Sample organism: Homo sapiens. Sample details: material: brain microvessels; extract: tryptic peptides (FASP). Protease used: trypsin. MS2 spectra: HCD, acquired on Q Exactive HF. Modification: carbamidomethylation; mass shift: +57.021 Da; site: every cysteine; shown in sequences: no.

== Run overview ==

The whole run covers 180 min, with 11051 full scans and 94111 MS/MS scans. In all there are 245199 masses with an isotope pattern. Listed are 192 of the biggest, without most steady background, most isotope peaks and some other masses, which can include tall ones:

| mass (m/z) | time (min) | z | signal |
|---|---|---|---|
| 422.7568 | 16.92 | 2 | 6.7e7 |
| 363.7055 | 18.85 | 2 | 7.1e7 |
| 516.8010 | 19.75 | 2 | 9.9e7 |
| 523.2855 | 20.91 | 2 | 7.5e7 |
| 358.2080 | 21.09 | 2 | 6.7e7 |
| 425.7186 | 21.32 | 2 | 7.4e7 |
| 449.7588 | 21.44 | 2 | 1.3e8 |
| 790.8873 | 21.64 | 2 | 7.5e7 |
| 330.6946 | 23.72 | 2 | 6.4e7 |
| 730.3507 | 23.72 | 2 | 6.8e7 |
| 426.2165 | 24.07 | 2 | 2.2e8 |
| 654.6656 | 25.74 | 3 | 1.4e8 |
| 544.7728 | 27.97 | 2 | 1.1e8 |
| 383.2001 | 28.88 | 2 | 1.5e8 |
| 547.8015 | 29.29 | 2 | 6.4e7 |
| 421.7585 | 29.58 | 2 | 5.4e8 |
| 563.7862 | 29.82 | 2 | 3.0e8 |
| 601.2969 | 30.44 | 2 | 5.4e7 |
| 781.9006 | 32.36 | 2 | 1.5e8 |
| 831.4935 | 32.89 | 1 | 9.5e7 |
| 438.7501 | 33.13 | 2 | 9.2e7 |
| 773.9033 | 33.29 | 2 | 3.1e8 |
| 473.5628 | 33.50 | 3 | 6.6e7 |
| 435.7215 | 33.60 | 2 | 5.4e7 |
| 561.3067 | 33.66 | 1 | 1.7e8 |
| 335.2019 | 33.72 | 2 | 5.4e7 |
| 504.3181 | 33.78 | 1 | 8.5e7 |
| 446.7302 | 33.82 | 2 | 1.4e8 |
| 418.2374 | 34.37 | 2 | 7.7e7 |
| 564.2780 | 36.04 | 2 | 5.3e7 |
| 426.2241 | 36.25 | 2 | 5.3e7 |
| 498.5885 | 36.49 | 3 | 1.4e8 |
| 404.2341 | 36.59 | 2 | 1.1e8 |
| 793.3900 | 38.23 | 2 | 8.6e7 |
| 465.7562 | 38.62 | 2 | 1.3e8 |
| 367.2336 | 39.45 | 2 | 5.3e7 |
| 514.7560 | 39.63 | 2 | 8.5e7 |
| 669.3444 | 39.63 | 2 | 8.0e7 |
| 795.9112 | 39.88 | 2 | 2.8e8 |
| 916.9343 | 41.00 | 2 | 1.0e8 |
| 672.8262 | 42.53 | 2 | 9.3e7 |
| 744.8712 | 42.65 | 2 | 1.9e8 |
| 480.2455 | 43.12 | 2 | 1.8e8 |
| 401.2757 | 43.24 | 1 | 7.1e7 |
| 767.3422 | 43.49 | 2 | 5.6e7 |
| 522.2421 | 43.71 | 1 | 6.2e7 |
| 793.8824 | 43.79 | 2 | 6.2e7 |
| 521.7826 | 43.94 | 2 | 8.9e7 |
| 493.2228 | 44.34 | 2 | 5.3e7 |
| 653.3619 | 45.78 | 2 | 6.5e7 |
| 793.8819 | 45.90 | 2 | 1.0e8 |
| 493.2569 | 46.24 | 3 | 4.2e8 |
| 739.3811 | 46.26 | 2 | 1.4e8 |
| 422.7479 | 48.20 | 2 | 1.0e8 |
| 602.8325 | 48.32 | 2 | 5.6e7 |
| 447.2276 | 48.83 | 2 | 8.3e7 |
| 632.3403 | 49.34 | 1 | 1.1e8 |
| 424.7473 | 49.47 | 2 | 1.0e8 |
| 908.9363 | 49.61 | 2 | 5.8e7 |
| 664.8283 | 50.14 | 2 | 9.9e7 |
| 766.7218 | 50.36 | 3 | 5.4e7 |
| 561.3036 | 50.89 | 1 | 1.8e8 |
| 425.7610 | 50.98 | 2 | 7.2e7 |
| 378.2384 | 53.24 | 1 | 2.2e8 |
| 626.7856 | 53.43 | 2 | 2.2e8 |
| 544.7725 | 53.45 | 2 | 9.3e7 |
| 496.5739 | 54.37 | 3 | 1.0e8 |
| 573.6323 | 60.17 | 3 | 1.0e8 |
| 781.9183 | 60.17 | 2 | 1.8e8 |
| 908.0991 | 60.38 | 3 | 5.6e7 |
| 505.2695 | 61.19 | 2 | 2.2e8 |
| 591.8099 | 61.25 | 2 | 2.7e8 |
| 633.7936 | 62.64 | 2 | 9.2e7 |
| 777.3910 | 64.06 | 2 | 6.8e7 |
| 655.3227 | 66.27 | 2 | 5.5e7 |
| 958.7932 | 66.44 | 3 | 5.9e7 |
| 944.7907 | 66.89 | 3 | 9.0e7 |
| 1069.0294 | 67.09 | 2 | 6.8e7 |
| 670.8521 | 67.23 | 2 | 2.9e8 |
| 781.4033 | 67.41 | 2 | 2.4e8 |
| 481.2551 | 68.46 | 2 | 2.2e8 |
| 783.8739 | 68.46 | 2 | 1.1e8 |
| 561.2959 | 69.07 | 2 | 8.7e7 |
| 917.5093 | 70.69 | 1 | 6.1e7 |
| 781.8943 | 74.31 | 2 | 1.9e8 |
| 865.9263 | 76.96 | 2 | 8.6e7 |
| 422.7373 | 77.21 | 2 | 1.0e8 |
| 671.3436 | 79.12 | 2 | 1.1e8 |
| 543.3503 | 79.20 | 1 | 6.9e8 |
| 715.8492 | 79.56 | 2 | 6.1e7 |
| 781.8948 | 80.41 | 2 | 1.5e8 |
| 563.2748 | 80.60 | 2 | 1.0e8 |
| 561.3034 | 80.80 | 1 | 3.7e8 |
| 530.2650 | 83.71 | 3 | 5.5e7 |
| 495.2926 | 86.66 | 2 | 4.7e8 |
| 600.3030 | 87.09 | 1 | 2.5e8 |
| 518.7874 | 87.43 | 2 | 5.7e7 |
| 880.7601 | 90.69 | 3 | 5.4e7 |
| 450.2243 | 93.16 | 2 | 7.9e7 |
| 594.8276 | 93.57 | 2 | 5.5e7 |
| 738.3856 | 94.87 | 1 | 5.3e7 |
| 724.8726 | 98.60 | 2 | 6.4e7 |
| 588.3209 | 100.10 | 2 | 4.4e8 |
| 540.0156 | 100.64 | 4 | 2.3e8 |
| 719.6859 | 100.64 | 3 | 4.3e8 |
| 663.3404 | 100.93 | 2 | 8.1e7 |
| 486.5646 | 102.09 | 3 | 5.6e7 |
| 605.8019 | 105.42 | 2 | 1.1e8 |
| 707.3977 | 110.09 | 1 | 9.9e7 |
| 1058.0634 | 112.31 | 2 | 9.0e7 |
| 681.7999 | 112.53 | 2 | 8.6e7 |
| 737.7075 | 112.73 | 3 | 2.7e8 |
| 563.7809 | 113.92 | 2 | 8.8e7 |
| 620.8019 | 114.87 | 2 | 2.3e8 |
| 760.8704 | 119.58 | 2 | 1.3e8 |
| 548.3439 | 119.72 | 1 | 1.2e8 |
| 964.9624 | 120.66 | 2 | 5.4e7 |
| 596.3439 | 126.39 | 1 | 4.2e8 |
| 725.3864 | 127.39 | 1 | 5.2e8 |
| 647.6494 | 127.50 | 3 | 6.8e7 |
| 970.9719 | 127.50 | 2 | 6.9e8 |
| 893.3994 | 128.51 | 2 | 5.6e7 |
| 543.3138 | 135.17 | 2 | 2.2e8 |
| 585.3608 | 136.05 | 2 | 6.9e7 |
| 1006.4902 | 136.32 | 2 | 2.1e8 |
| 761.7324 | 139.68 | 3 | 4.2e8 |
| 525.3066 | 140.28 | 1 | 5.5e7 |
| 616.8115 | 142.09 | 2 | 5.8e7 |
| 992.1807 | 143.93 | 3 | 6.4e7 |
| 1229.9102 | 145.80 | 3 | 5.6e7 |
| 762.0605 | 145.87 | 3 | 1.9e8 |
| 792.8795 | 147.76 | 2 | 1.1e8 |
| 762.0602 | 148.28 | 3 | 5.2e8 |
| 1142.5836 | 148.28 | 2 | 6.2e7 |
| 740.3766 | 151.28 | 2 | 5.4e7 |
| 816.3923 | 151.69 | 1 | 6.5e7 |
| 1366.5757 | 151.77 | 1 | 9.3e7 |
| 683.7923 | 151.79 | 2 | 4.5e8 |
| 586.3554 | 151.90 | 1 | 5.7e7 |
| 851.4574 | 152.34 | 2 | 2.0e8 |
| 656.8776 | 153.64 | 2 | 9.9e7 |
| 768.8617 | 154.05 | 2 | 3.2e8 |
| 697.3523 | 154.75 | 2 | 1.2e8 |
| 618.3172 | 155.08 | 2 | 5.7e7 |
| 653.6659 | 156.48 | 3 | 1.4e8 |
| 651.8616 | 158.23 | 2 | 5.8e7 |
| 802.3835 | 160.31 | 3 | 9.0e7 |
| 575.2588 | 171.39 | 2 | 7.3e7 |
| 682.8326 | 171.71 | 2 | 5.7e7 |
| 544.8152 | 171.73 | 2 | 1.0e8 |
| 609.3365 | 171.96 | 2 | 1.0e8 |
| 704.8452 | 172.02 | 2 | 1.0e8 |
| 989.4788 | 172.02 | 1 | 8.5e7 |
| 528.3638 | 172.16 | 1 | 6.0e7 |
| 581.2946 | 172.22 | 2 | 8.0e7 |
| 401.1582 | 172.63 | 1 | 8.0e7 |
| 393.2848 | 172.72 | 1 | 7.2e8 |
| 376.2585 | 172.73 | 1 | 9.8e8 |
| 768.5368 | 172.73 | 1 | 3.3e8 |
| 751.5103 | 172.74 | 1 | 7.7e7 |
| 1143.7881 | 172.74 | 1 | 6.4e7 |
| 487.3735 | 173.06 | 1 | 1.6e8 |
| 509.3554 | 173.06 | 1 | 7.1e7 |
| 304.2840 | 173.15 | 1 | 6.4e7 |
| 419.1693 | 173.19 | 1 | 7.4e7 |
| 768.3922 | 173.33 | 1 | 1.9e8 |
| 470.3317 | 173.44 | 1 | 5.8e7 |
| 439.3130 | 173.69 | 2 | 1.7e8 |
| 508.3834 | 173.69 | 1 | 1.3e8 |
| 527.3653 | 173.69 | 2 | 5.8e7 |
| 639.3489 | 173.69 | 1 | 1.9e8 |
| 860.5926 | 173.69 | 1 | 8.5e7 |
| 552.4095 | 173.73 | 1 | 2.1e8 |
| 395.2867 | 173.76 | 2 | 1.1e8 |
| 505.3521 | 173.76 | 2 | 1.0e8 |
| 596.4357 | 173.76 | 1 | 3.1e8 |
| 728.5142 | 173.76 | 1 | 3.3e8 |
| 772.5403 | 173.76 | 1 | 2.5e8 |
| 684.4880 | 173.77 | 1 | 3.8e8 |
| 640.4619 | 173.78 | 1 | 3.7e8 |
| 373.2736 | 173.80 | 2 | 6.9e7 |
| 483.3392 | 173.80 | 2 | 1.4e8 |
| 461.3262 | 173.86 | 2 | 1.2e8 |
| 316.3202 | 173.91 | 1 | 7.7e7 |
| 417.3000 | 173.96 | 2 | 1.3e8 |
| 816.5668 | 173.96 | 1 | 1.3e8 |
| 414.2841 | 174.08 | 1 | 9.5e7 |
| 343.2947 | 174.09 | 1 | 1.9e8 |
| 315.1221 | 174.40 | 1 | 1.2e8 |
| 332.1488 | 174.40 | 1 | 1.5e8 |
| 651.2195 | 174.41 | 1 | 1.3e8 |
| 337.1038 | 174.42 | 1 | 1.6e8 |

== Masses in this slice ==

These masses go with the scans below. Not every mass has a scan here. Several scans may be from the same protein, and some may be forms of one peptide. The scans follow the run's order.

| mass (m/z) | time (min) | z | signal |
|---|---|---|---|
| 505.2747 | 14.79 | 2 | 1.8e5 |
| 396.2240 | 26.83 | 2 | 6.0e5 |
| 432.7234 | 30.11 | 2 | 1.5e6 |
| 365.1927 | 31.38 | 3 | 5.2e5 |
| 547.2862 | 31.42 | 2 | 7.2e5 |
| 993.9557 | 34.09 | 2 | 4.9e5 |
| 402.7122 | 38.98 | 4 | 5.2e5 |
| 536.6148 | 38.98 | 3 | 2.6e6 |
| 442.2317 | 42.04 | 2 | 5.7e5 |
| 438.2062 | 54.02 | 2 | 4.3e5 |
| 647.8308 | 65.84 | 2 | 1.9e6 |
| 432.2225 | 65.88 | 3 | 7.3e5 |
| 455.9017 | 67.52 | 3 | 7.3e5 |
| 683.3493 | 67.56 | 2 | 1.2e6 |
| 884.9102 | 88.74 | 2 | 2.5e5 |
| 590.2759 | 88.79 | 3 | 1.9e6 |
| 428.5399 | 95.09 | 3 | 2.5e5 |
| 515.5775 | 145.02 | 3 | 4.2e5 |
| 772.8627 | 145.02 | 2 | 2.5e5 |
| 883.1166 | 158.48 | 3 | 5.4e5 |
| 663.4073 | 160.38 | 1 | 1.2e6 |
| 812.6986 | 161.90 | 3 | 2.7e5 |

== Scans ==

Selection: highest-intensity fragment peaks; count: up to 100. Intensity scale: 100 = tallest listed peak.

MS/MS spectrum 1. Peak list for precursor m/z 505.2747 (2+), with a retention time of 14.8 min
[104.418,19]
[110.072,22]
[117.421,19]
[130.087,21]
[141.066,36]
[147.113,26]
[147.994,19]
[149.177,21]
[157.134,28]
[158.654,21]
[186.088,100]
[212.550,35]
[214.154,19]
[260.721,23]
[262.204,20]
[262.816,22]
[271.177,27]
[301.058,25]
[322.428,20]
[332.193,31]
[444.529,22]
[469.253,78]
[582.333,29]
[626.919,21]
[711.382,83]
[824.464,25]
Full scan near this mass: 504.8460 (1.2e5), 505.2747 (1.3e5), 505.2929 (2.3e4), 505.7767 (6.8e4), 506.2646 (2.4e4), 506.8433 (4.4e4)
Match: GGALELHGQK
Confidence in the match: 0.99
Annotation: 147.113: y1+ | 332.193: y3+ | 469.253: y4+ | 582.333: y5+ | 711.382: y6+ | 824.464: y7+ | 186.088: b3+ | 130.087: y1-NH3+ | 110.072: Imm-H

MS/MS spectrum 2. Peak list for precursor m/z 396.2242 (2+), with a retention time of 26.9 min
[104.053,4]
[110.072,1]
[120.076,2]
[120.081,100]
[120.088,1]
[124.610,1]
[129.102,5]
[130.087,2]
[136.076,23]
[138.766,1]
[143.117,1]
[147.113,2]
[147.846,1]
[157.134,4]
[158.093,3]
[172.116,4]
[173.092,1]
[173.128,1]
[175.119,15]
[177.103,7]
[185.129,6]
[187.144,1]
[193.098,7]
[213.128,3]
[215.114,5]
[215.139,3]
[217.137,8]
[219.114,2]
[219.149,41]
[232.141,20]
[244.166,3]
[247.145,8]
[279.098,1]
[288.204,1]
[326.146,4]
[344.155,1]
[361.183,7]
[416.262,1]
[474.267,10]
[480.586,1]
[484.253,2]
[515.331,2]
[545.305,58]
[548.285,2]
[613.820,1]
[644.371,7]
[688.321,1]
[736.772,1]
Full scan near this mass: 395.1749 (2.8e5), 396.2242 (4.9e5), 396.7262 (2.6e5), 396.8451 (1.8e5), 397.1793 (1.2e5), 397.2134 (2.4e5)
Match: FVALEGR
Confidence in the match: 0.99
Annotation: 175.119: y1+ | 232.141: y2+ | 361.183: y3+ | 474.267: y4+ | 545.305: y5+ | 644.371: y6+ | 247.145: b2+ | 158.093: y1-NH3+ | 215.114: y2-NH3+ | 344.155: y3-NH3+ | 219.149: a2+ | 157.134: int AL-CO | 185.129: int AL | 120.081: Imm-F

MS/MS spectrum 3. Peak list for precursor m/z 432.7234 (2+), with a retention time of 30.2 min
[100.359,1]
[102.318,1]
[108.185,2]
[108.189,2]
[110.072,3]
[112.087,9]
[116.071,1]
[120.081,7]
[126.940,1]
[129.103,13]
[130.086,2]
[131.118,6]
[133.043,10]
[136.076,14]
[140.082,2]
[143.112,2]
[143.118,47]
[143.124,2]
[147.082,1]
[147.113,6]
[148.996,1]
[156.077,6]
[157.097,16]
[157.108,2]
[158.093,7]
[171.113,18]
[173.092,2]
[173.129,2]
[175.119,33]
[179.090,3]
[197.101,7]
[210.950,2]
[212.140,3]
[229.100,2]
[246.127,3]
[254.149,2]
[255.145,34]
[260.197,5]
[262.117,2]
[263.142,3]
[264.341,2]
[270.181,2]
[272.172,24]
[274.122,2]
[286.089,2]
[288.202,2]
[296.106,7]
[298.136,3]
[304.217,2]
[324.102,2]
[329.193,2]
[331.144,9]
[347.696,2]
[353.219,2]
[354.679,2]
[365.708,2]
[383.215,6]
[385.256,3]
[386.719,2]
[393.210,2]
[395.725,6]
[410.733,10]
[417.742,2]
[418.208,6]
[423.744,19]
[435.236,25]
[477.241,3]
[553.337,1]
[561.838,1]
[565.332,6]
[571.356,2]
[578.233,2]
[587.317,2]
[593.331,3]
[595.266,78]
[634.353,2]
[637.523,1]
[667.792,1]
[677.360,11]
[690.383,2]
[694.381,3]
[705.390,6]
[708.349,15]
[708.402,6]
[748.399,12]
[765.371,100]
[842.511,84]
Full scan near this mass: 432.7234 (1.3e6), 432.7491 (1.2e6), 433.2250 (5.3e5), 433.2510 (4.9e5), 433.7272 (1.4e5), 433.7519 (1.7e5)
Match: VGLCYPR
Confidence in the match: 0.99
Annotation: 175.119: y1+ | 272.172: y2+ | 435.236: y3+ | 595.266: y4+ | 298.136: y4++ | 708.349: y5+ | 354.679: y5++ | 765.371: y6+ | 157.097: b2+ | 270.181: b3+ | 157.108: y1-H2O+ | 158.093: y1-NH3+ | 255.145: y2-NH3+ | 418.208: y3-NH3+ | 578.233: y4-NH3+ | 129.103: a2+ | 143.118: int GL-CO | 171.113: int GL | 246.127: int LC-CO | 274.122: int LC | 296.106: int CY-CO | 324.102: int CY | 331.144: int GLC | 112.087: Imm-R-NH3 | 133.043: Imm-C(cam) | 136.076: Imm-Y

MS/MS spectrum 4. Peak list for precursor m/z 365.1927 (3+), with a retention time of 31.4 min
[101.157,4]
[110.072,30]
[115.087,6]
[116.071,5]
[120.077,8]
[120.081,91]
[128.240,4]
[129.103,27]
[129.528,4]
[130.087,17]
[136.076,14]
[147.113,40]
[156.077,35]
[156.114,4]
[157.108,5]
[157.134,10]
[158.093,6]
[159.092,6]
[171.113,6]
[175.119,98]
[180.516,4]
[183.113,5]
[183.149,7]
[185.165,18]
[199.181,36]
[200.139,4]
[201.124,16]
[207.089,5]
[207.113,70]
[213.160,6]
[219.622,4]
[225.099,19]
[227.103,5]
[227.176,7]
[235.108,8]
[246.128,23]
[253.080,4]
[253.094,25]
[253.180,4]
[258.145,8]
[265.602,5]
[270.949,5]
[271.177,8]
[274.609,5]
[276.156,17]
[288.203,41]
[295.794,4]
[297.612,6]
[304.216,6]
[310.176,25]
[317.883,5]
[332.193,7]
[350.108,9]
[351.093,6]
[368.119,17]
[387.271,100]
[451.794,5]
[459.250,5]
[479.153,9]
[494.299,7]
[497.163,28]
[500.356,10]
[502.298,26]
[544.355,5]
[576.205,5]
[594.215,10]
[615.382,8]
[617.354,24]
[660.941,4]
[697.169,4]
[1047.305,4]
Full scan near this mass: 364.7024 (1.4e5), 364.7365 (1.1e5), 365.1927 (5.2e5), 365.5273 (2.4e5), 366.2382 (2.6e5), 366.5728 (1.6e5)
Match: DHDEPIVLR
Confidence in the match: 0.99
Annotation: 175.119: y1+ | 288.203: y2+ | 387.271: y3+ | 500.356: y4+ | 253.094: b2+ | 368.119: b3+ | 497.163: b4+ | 594.215: b5+ | 297.612: b5++ | 157.108: y1-H2O+ | 158.093: y1-NH3+ | 271.177: y2-NH3+ | 350.108: b3-H2O+ | 479.153: b4-H2O+ | 576.205: b5-H2O+ | 225.099: a2+ | 110.072: Imm-H

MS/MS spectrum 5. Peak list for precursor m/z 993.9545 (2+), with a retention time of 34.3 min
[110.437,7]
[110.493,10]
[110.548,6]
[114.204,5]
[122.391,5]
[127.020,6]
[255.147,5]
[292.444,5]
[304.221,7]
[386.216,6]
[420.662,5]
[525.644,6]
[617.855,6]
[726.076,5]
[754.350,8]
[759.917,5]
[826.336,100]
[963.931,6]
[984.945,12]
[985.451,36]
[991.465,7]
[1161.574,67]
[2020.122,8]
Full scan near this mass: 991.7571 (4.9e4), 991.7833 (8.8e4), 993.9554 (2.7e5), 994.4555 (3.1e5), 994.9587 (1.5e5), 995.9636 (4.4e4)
Match: none found

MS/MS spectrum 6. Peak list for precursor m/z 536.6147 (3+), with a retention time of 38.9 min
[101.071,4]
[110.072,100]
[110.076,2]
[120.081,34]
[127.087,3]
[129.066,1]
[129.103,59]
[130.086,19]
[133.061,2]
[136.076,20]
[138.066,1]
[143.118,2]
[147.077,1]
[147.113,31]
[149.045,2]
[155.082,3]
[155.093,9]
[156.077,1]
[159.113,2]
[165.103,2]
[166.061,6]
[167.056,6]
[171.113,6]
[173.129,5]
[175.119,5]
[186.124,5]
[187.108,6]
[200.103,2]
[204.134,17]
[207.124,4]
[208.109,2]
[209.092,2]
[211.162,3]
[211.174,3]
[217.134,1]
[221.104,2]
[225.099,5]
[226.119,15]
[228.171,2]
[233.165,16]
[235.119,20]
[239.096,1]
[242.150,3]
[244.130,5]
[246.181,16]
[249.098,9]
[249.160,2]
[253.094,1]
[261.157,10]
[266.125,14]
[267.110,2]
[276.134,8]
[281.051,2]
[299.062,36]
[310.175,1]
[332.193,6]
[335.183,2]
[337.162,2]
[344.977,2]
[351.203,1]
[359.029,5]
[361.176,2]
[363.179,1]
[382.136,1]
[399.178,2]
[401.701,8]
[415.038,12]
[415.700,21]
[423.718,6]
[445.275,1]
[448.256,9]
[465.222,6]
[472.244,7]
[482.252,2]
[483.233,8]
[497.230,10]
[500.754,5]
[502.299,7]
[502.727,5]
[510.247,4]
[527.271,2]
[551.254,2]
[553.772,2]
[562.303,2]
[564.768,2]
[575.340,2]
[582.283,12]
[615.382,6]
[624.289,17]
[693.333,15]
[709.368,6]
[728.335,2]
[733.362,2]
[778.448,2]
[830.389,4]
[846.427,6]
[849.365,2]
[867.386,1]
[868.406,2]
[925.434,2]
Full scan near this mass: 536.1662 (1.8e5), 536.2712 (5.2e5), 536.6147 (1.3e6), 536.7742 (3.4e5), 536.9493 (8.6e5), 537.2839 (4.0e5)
Match: HQAQIDHYLGLANK
Confidence in the match: 0.99
Annotation: 147.113: y1+ | 261.157: y2+ | 332.193: y3+ | 445.275: y4+ | 502.299: y5+ | 615.382: y6+ | 778.448: y7+ | 266.125: b2+ | 337.162: b3+ | 465.222: b4+ | 693.333: b6+ | 830.389: b7+ | 415.700: b7++ | 497.230: b8++ | 553.772: b9++ | 582.283: b10++ | 129.103: y1-H2O+ | 130.086: y1-NH3+ | 244.130: y2-NH3+ | 249.098: b2-NH3+ | 242.150: int GLA | 101.071: Imm-Q | 110.072: Imm-H | 136.076: Imm-Y

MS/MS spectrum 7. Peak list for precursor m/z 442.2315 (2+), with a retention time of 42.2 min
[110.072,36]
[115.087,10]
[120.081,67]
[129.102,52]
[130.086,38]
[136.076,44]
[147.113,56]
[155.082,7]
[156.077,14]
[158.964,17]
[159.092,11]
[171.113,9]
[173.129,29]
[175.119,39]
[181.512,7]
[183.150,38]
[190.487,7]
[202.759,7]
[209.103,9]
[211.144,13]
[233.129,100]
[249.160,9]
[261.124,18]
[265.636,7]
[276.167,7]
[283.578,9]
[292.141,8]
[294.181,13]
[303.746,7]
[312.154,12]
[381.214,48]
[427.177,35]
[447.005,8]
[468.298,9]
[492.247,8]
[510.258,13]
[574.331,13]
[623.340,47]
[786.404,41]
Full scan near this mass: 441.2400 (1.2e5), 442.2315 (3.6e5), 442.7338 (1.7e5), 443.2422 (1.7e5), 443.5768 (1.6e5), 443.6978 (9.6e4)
Match: PYLESFK
Confidence in the match: 0.99
Annotation: 147.113: y1+ | 294.181: y2+ | 381.214: y3+ | 510.258: y4+ | 623.340: y5+ | 786.404: y6+ | 261.124: b2+ | 129.102: y1-H2O+ | 130.086: y1-NH3+ | 492.247: y4-H2O+ | 233.129: a2+ | 120.081: Imm-F | 136.076: Imm-Y

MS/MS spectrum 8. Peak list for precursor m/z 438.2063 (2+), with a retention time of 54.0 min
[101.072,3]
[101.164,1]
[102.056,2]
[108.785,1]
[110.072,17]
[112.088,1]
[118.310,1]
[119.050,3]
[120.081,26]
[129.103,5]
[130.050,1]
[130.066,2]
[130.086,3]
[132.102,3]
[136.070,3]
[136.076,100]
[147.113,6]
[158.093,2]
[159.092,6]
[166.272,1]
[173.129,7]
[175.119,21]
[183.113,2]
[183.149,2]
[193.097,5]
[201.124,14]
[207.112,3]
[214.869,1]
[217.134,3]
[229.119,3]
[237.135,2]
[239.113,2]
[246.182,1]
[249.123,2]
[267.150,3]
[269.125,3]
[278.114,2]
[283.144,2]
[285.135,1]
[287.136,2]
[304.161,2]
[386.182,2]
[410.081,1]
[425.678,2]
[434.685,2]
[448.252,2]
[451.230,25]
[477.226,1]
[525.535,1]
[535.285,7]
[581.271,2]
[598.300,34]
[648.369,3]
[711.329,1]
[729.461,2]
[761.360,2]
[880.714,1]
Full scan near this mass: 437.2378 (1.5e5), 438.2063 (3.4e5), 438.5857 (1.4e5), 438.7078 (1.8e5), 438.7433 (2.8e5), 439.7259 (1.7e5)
Match: GGYFFER
Confidence in the match: 0.98
Annotation: 175.119: y1+ | 304.161: y2+ | 451.230: y3+ | 598.300: y4+ | 761.360: y5+ | 278.114: b3+ | 158.093: y1-NH3+ | 287.136: y2-NH3+ | 581.271: y4-NH3+ | 102.056: Imm-E | 112.088: Imm-R-NH3 | 120.081: Imm-F | 136.076: Imm-Y

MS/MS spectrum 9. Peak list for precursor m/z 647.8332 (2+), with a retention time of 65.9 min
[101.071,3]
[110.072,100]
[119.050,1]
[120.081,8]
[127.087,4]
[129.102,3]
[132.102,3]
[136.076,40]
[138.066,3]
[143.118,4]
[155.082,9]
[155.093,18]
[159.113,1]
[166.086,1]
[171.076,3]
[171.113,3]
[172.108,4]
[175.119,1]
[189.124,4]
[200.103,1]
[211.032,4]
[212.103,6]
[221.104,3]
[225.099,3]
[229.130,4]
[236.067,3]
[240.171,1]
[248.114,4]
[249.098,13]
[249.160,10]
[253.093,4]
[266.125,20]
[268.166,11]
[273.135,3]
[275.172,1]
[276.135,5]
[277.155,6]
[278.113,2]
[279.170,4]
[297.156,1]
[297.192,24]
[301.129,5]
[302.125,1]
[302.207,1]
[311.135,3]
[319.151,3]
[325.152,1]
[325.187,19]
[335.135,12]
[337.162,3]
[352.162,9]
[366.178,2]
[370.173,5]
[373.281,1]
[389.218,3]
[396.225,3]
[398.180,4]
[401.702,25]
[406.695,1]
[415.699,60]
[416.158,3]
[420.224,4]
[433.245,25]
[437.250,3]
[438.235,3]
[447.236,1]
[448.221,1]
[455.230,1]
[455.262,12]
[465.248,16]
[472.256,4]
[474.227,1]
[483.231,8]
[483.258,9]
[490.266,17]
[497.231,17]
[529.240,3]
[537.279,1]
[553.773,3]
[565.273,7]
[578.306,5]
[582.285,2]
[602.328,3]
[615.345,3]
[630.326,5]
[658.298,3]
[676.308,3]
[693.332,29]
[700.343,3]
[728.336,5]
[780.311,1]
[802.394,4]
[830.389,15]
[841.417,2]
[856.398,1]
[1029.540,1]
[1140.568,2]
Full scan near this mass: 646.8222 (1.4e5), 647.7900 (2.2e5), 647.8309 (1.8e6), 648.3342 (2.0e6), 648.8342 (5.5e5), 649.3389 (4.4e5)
Relative to scan 6, the neutral mass is about 313.17 Da lighter. The peaks in common include scan 6's b2+, b3+, b6+, b7+, b7++, b8++, b9++ and b10++. Shifted by that mass: scan 6's y4+ to 132.102 (y1+ here), y5+ to 189.124 (y2+ here), y6+ to 302.207 (y3+ here).
Match: HQAQIDHYLGL
Confidence in the match: 0.99
Annotation: 132.102: y1+ | 189.124: y2+ | 302.207: y3+ | 602.328: y5+ | 1029.540: y9+ | 266.125: b2+ | 337.162: b3+ | 578.306: b5+ | 693.332: b6+ | 830.389: b7+ | 415.699: b7++ | 497.231: b8++ | 553.773: b9++ | 582.285: b10++ | 171.113: y2-H2O+ | 1140.568: y10-NH3+ | 248.114: b2-H2O+ | 249.098: b2-NH3+ | 319.151: b3-H2O+ | 676.308: b6-NH3+ | 406.695: b7-H2O++ | 802.394: a7+ | 172.108: int QA-CO | 200.103: int QA | 225.099: int DH-CO | 249.160: int YL-CO | 253.093: int DH | 273.135: int HY-CO | 277.155: int YL | 301.129: int HY | 366.178: int IDH | 416.158: int DHY | 529.240: int IDHY | 101.071: Imm-Q | 110.072: Imm-H | 136.076: Imm-Y

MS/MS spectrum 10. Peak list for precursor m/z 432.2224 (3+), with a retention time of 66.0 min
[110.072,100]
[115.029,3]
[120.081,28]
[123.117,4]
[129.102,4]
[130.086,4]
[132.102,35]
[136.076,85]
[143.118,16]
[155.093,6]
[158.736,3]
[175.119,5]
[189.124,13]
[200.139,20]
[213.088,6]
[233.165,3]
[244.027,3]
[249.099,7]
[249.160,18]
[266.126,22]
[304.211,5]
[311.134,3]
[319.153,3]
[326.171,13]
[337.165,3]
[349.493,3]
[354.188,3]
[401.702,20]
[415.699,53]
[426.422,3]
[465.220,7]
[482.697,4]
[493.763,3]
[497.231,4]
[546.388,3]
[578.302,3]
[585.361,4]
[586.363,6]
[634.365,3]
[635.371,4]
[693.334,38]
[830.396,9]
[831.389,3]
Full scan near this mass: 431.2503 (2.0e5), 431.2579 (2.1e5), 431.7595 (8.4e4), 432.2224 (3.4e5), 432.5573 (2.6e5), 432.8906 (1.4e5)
The same neutral mass as scan 9, at another charge and at about the same time. Shared peaks include that scan's b3+, b5+, b6+, b7+, b7++, b8++, y1+ and y2+.
Match: HQAQIDHYLGL
Confidence in the match: 0.99
Annotation: 132.102: y1+ | 189.124: y2+ | 266.126: b2+ | 337.165: b3+ | 465.220: b4+ | 578.302: b5+ | 693.334: b6+ | 830.396: b7+ | 415.699: b7++ | 497.231: b8++ | 249.099: b2-NH3+ | 319.153: b3-H2O+ | 110.072: Imm-H | 136.076: Imm-Y

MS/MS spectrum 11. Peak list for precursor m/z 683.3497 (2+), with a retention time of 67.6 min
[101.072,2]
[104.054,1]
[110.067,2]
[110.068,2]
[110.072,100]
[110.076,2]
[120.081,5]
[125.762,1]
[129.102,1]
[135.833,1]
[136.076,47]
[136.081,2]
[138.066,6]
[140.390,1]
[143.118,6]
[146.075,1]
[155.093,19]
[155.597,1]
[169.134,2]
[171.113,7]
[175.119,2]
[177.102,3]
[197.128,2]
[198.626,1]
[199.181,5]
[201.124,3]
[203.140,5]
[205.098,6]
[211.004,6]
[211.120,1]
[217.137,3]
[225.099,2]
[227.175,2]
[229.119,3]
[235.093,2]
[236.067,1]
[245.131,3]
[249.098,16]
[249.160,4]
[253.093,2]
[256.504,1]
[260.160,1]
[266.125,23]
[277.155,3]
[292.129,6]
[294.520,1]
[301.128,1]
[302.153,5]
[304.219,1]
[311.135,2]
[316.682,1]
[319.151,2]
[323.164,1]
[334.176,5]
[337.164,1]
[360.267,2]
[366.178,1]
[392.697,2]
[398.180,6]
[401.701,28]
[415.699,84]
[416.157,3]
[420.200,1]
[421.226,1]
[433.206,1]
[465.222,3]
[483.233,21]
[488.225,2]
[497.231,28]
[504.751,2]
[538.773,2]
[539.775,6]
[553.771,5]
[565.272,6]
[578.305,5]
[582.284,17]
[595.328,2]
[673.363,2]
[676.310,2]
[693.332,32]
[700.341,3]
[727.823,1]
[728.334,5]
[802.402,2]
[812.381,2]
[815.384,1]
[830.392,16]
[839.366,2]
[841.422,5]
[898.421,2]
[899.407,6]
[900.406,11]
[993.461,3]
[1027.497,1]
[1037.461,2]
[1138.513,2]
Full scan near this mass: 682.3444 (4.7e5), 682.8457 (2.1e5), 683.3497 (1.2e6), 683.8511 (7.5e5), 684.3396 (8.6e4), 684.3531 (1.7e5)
Relative to scan 9, this peptide measures about 71.03 Da heavier. Recurring here: scan 9's b3+, b5+, b6+, b7+, b7++, b8++, b9++ and b10++. Moved by the same mass: that scan's y1+ to 203.140 (y2+ here), y2+ to 260.160 (y3+ here), y5+ to 673.363 (y6+ here).
Match: HQAQIDHYLGLA
Confidence in the match: 0.99
Annotation: 203.140: y2+ | 260.160: y3+ | 673.363: y6+ | 266.125: b2+ | 337.164: b3+ | 465.222: b4+ | 578.305: b5+ | 693.332: b6+ | 830.392: b7+ | 415.699: b7++ | 993.461: b8+ | 497.231: b8++ | 553.771: b9++ | 582.284: b10++ | 249.098: b2-NH3+ | 319.151: b3-H2O+ | 676.310: b6-NH3+ | 812.381: b7-H2O+ | 488.225: b8-H2O++ | 802.402: a7+ | 143.118: int LG-CO | 171.113: int LG | 201.124: int ID-CO | 225.099: int DH-CO | 229.119: int ID | 249.160: int YL-CO | 253.093: int DH | 277.155: int YL | 301.128: int HY | 334.176: int YLG | 366.178: int IDH | 416.157: int DHY | 101.072: Imm-Q | 110.072: Imm-H | 136.076: Imm-Y

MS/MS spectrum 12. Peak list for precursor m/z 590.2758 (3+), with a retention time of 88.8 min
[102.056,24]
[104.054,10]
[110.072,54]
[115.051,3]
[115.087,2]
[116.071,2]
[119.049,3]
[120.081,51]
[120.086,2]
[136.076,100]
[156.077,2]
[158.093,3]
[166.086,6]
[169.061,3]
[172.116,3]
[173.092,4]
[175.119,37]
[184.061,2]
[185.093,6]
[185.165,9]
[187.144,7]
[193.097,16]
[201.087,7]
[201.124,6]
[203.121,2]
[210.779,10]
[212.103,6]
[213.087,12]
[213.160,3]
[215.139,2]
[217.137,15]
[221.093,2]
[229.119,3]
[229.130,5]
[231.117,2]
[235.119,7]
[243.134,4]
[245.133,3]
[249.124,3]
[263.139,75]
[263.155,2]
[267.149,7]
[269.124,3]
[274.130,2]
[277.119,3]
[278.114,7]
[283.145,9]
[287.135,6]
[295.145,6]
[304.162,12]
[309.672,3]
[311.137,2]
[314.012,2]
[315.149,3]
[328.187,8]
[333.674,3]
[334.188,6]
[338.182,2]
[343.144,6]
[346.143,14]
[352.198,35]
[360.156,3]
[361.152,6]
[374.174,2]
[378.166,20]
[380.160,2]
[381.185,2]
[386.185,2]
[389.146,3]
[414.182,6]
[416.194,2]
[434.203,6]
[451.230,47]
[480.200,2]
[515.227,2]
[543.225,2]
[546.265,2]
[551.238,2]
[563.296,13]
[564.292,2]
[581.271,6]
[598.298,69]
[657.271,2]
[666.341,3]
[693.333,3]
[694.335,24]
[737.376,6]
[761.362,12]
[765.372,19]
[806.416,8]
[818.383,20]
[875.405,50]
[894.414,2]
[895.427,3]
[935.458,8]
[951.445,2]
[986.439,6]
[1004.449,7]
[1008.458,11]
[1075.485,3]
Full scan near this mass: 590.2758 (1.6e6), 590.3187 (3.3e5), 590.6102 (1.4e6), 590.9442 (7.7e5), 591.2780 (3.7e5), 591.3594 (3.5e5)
Compared with scan 8, the neutral mass is about 893.41 Da heavier. Shared peaks include that scan's y1+, y2+, y3+, y4+ and y5+.
Match: TLHPGGMAEGGYFFER
Confidence in the match: 0.99
Annotation: 175.119: y1+ | 304.162: y2+ | 451.230: y3+ | 598.298: y4+ | 761.362: y5+ | 381.185: y5++ | 818.383: y6+ | 875.405: y7+ | 1004.449: y8+ | 1075.485: y9+ | 215.139: b2+ | 352.198: b3+ | 563.296: b6+ | 694.335: b7+ | 765.372: b8+ | 894.414: b9+ | 951.445: b10+ | 1008.458: b11+ | 158.093: y1-NH3+ | 287.135: y2-NH3+ | 434.203: y3-NH3+ | 581.271: y4-NH3+ | 986.439: y8-H2O+ | 334.188: b3-H2O+ | 187.144: a2+ | 666.341: a7+ | 737.376: a8+ | 115.051: int GG | 173.092: int AE-CO | 193.097: int GY-CO | 201.087: int AE | 212.103: int PGG | 221.093: int GY | 235.119: int HP | 249.124: int FE-CO | 267.149: int FF-CO | 277.119: int FE | 278.114: int GGY | 283.145: int YF-CO | 295.145: int FF | 311.137: int YF | 343.144: int PGGM | 389.146: int GMAE | 414.182: int PGGMA | 515.227: int GYFF | 543.225: int PGGMAE | 102.056: Imm-E | 104.054: Imm-M | 110.072: Imm-H | 120.081: Imm-F | 136.076: Imm-Y

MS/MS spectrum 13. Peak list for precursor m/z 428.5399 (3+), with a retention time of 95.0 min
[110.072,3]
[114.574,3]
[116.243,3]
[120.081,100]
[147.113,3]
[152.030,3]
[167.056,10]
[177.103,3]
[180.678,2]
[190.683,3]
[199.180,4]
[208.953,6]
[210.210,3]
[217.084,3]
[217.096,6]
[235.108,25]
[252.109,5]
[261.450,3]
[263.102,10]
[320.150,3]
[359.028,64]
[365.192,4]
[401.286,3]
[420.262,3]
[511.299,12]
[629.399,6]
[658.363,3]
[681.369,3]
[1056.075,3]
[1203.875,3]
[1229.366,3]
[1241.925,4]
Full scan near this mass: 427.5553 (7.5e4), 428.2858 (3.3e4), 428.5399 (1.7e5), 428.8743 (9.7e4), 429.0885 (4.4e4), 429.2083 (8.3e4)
Match: FDFDTFGGHIK
Confidence in the match: 0.55
Annotation: 147.113: y1+ | 511.299: y5+ | 658.363: y6+ | 263.102: b2+ | 235.108: a2+ | 217.084: int DT | 252.109: int GGH | 365.192: int GGHI | 110.072: Imm-H | 120.081: Imm-F

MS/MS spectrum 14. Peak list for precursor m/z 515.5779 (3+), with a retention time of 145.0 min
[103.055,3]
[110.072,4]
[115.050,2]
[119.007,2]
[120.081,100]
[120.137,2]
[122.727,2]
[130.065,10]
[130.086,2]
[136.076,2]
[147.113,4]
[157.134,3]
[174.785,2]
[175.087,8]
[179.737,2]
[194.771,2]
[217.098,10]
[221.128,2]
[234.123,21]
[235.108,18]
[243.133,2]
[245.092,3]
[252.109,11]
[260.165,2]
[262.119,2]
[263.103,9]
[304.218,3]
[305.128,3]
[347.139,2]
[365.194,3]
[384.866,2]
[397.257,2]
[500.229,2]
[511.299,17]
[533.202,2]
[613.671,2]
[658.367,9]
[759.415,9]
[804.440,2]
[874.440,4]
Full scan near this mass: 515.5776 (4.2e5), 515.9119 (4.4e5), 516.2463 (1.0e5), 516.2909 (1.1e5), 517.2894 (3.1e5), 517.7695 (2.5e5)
Match: NFFDFDTFGGHIK
Confidence in the match: 0.99
Annotation: 147.113: y1+ | 397.257: y3+ | 511.299: y5+ | 658.367: y6+ | 759.415: y7+ | 874.440: y8+ | 262.119: b2+ | 130.086: y1-NH3+ | 245.092: b2-NH3+ | 234.123: a2+ | 115.050: int GG | 235.108: int FD-CO | 252.109: int GGH | 263.103: int FD | 365.194: int GGHI | 110.072: Imm-H | 120.081: Imm-F

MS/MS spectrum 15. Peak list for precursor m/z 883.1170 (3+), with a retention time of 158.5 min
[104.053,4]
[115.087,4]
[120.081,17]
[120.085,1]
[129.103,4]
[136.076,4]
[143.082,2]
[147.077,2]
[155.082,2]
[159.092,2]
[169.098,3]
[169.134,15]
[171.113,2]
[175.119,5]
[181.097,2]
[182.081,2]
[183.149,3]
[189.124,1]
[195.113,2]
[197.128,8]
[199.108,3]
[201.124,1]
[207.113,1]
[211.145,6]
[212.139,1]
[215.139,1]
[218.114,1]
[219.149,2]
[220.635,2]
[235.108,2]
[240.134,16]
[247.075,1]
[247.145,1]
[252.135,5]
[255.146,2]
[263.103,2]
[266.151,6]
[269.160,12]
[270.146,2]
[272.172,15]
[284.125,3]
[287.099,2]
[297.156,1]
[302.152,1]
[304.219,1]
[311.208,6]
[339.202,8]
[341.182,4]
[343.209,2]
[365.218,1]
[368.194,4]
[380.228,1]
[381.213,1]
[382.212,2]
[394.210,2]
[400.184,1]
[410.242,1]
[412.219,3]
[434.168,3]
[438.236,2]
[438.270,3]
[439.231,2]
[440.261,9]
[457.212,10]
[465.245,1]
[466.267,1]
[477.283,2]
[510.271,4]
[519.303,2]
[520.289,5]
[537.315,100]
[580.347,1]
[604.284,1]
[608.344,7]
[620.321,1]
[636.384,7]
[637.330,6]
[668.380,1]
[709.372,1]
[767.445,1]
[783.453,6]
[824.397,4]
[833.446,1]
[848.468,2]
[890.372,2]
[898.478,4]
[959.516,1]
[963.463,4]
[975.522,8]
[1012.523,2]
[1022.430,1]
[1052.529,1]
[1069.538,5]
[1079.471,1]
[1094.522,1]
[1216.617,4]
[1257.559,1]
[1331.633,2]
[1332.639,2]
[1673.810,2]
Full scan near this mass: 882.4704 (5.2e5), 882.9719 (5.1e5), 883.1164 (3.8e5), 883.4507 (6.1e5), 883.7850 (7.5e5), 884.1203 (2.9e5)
Match: AAPVPTAPAAGAPLMDFGNDFVPPAPR
Confidence in the match: 0.99
Annotation: 175.119: y1+ | 272.172: y2+ | 343.209: y3+ | 440.261: y4+ | 220.635: y4++ | 537.315: y5+ | 269.160: y5++ | 636.384: y6+ | 783.453: y7+ | 898.478: y8+ | 1012.523: y9+ | 1069.538: y10+ | 1216.617: y11+ | 1331.633: y12+ | 143.082: b2+ | 240.134: b3+ | 339.202: b4+ | 608.344: b7+ | 975.522: b12+ | 255.146: y2-NH3+ | 520.289: y5-NH3+ | 1052.529: y10-NH3+ | 963.463: y19-NH3++ | 115.087: a2+ | 212.139: a3+ | 311.208: a4+ | 580.347: a7+ | 169.098: int AP | 169.134: int PV-CO | 171.113: int PT-CO | 181.097: int PT-H2O | 183.149: int PL-CO | 195.113: int PP | 197.128: int PV | 199.108: int PT | 211.145: int PL | 219.149: int FV-CO | 235.108: int DF-CO | 247.075: int MD | 247.145: int FV | 252.135: int PTA-H2O | 263.103: int DF | 266.151: int PPA | 270.146: int PTA | 287.099: int GND | 297.156: int PAAG | 341.182: int TAPA | 365.218: int APVP | 368.194: int PAAGA | 434.168: int DFGN | 438.236: int PTAPA | 457.212: int PLMD | 465.245: int PAAGAP | 466.267: int PVPTA | 604.284: int PLMDF | 104.053: Imm-M | 120.081: Imm-F | 1332.639: y12+ isotope

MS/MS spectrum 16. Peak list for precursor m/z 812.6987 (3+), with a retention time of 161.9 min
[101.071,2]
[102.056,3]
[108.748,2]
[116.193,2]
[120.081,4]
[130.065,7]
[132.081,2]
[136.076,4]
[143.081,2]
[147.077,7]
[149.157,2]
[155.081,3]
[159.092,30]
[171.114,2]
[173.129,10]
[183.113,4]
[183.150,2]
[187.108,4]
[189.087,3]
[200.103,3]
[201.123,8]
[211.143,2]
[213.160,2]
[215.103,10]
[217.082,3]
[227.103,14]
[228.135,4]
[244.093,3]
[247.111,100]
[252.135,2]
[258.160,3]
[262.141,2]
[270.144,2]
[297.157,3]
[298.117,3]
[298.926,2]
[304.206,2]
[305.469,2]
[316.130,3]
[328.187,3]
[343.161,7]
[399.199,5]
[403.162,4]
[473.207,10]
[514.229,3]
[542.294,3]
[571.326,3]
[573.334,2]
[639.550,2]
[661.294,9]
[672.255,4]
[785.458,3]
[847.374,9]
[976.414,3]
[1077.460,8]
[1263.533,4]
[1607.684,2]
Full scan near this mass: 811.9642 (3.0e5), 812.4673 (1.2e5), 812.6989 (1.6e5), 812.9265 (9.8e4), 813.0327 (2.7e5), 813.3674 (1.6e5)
Match: LSSEWVQDVEWTEWFDHDK
Confidence in the match: 0.99
Annotation: 262.141: y2+ | 399.199: y3+ | 200.103: y3++ | 514.229: y4+ | 661.294: y5+ | 847.374: y6+ | 976.414: y7+ | 1077.460: y8+ | 1263.533: y9+ | 201.123: b2+ | 183.113: b2-H2O+ | 270.144: b3-H2O+ | 173.129: a2+ | 343.161: int VQD | 403.162: int SEW | 101.071: Imm-Q | 102.056: Imm-E | 120.081: Imm-F | 159.092: Imm-W

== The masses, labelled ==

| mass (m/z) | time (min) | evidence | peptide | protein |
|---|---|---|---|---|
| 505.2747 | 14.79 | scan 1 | GGALELHGQK | CEMIP |
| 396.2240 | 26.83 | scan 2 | FVALEGR | CEMIP |
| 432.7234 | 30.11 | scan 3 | VGLCYPR | CEMIP |
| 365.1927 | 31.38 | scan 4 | DHDEPIVLR | CEMIP |
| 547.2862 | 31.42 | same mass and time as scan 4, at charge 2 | DHDEPIVLR | CEMIP |
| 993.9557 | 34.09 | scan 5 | unknown | - |
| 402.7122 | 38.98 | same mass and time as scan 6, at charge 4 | HQAQIDHYLGLANK | RTN4 |
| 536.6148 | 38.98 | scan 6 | HQAQIDHYLGLANK | RTN4 |
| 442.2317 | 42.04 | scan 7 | PYLESFK | RTN4 |
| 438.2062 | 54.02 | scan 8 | GGYFFER | CEMIP |
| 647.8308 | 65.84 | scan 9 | HQAQIDHYLGL | RTN4 |
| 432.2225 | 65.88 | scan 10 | HQAQIDHYLGL | RTN4 |
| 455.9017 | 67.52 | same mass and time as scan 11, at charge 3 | HQAQIDHYLGLA | RTN4 |
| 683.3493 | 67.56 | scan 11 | HQAQIDHYLGLA | RTN4 |
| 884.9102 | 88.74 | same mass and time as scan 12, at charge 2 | TLHPGGMAEGGYFFER | CEMIP |
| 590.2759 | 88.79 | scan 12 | TLHPGGMAEGGYFFER | CEMIP |
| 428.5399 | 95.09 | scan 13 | FDFDTFGGHIK (uncertain) | CEMIP, if the peptide is right |
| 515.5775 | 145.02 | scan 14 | NFFDFDTFGGHIK | CEMIP |
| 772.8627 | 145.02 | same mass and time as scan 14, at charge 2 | NFFDFDTFGGHIK | CEMIP |
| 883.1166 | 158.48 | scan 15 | AAPVPTAPAAGAPLMDFGNDFVPPAPR | RTN4 |
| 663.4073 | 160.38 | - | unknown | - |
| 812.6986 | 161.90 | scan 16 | LSSEWVQDVEWTEWFDHDK | CEMIP |

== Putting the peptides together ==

- Scans 1, 2, 3, 4, 8, 12, 14 and 16: 8 peptides of Cell migration-inducing and hyaluronan-binding protein (CEMIP, Q8WUJ3). These scans cover residues 87-95, 148-157, 167-182, 315-333, 517-529, 895-901 and 1080-1086 of its 1361 residues. Scan 13 may belong here too.
- Scans 6, 7, 9, 10, 11 and 15: 5 peptides of Reticulon-4 (RTN4, Q9NQC3). These scans cover residues 65-91, 798-804 and 1158-1171 of its 1192 residues.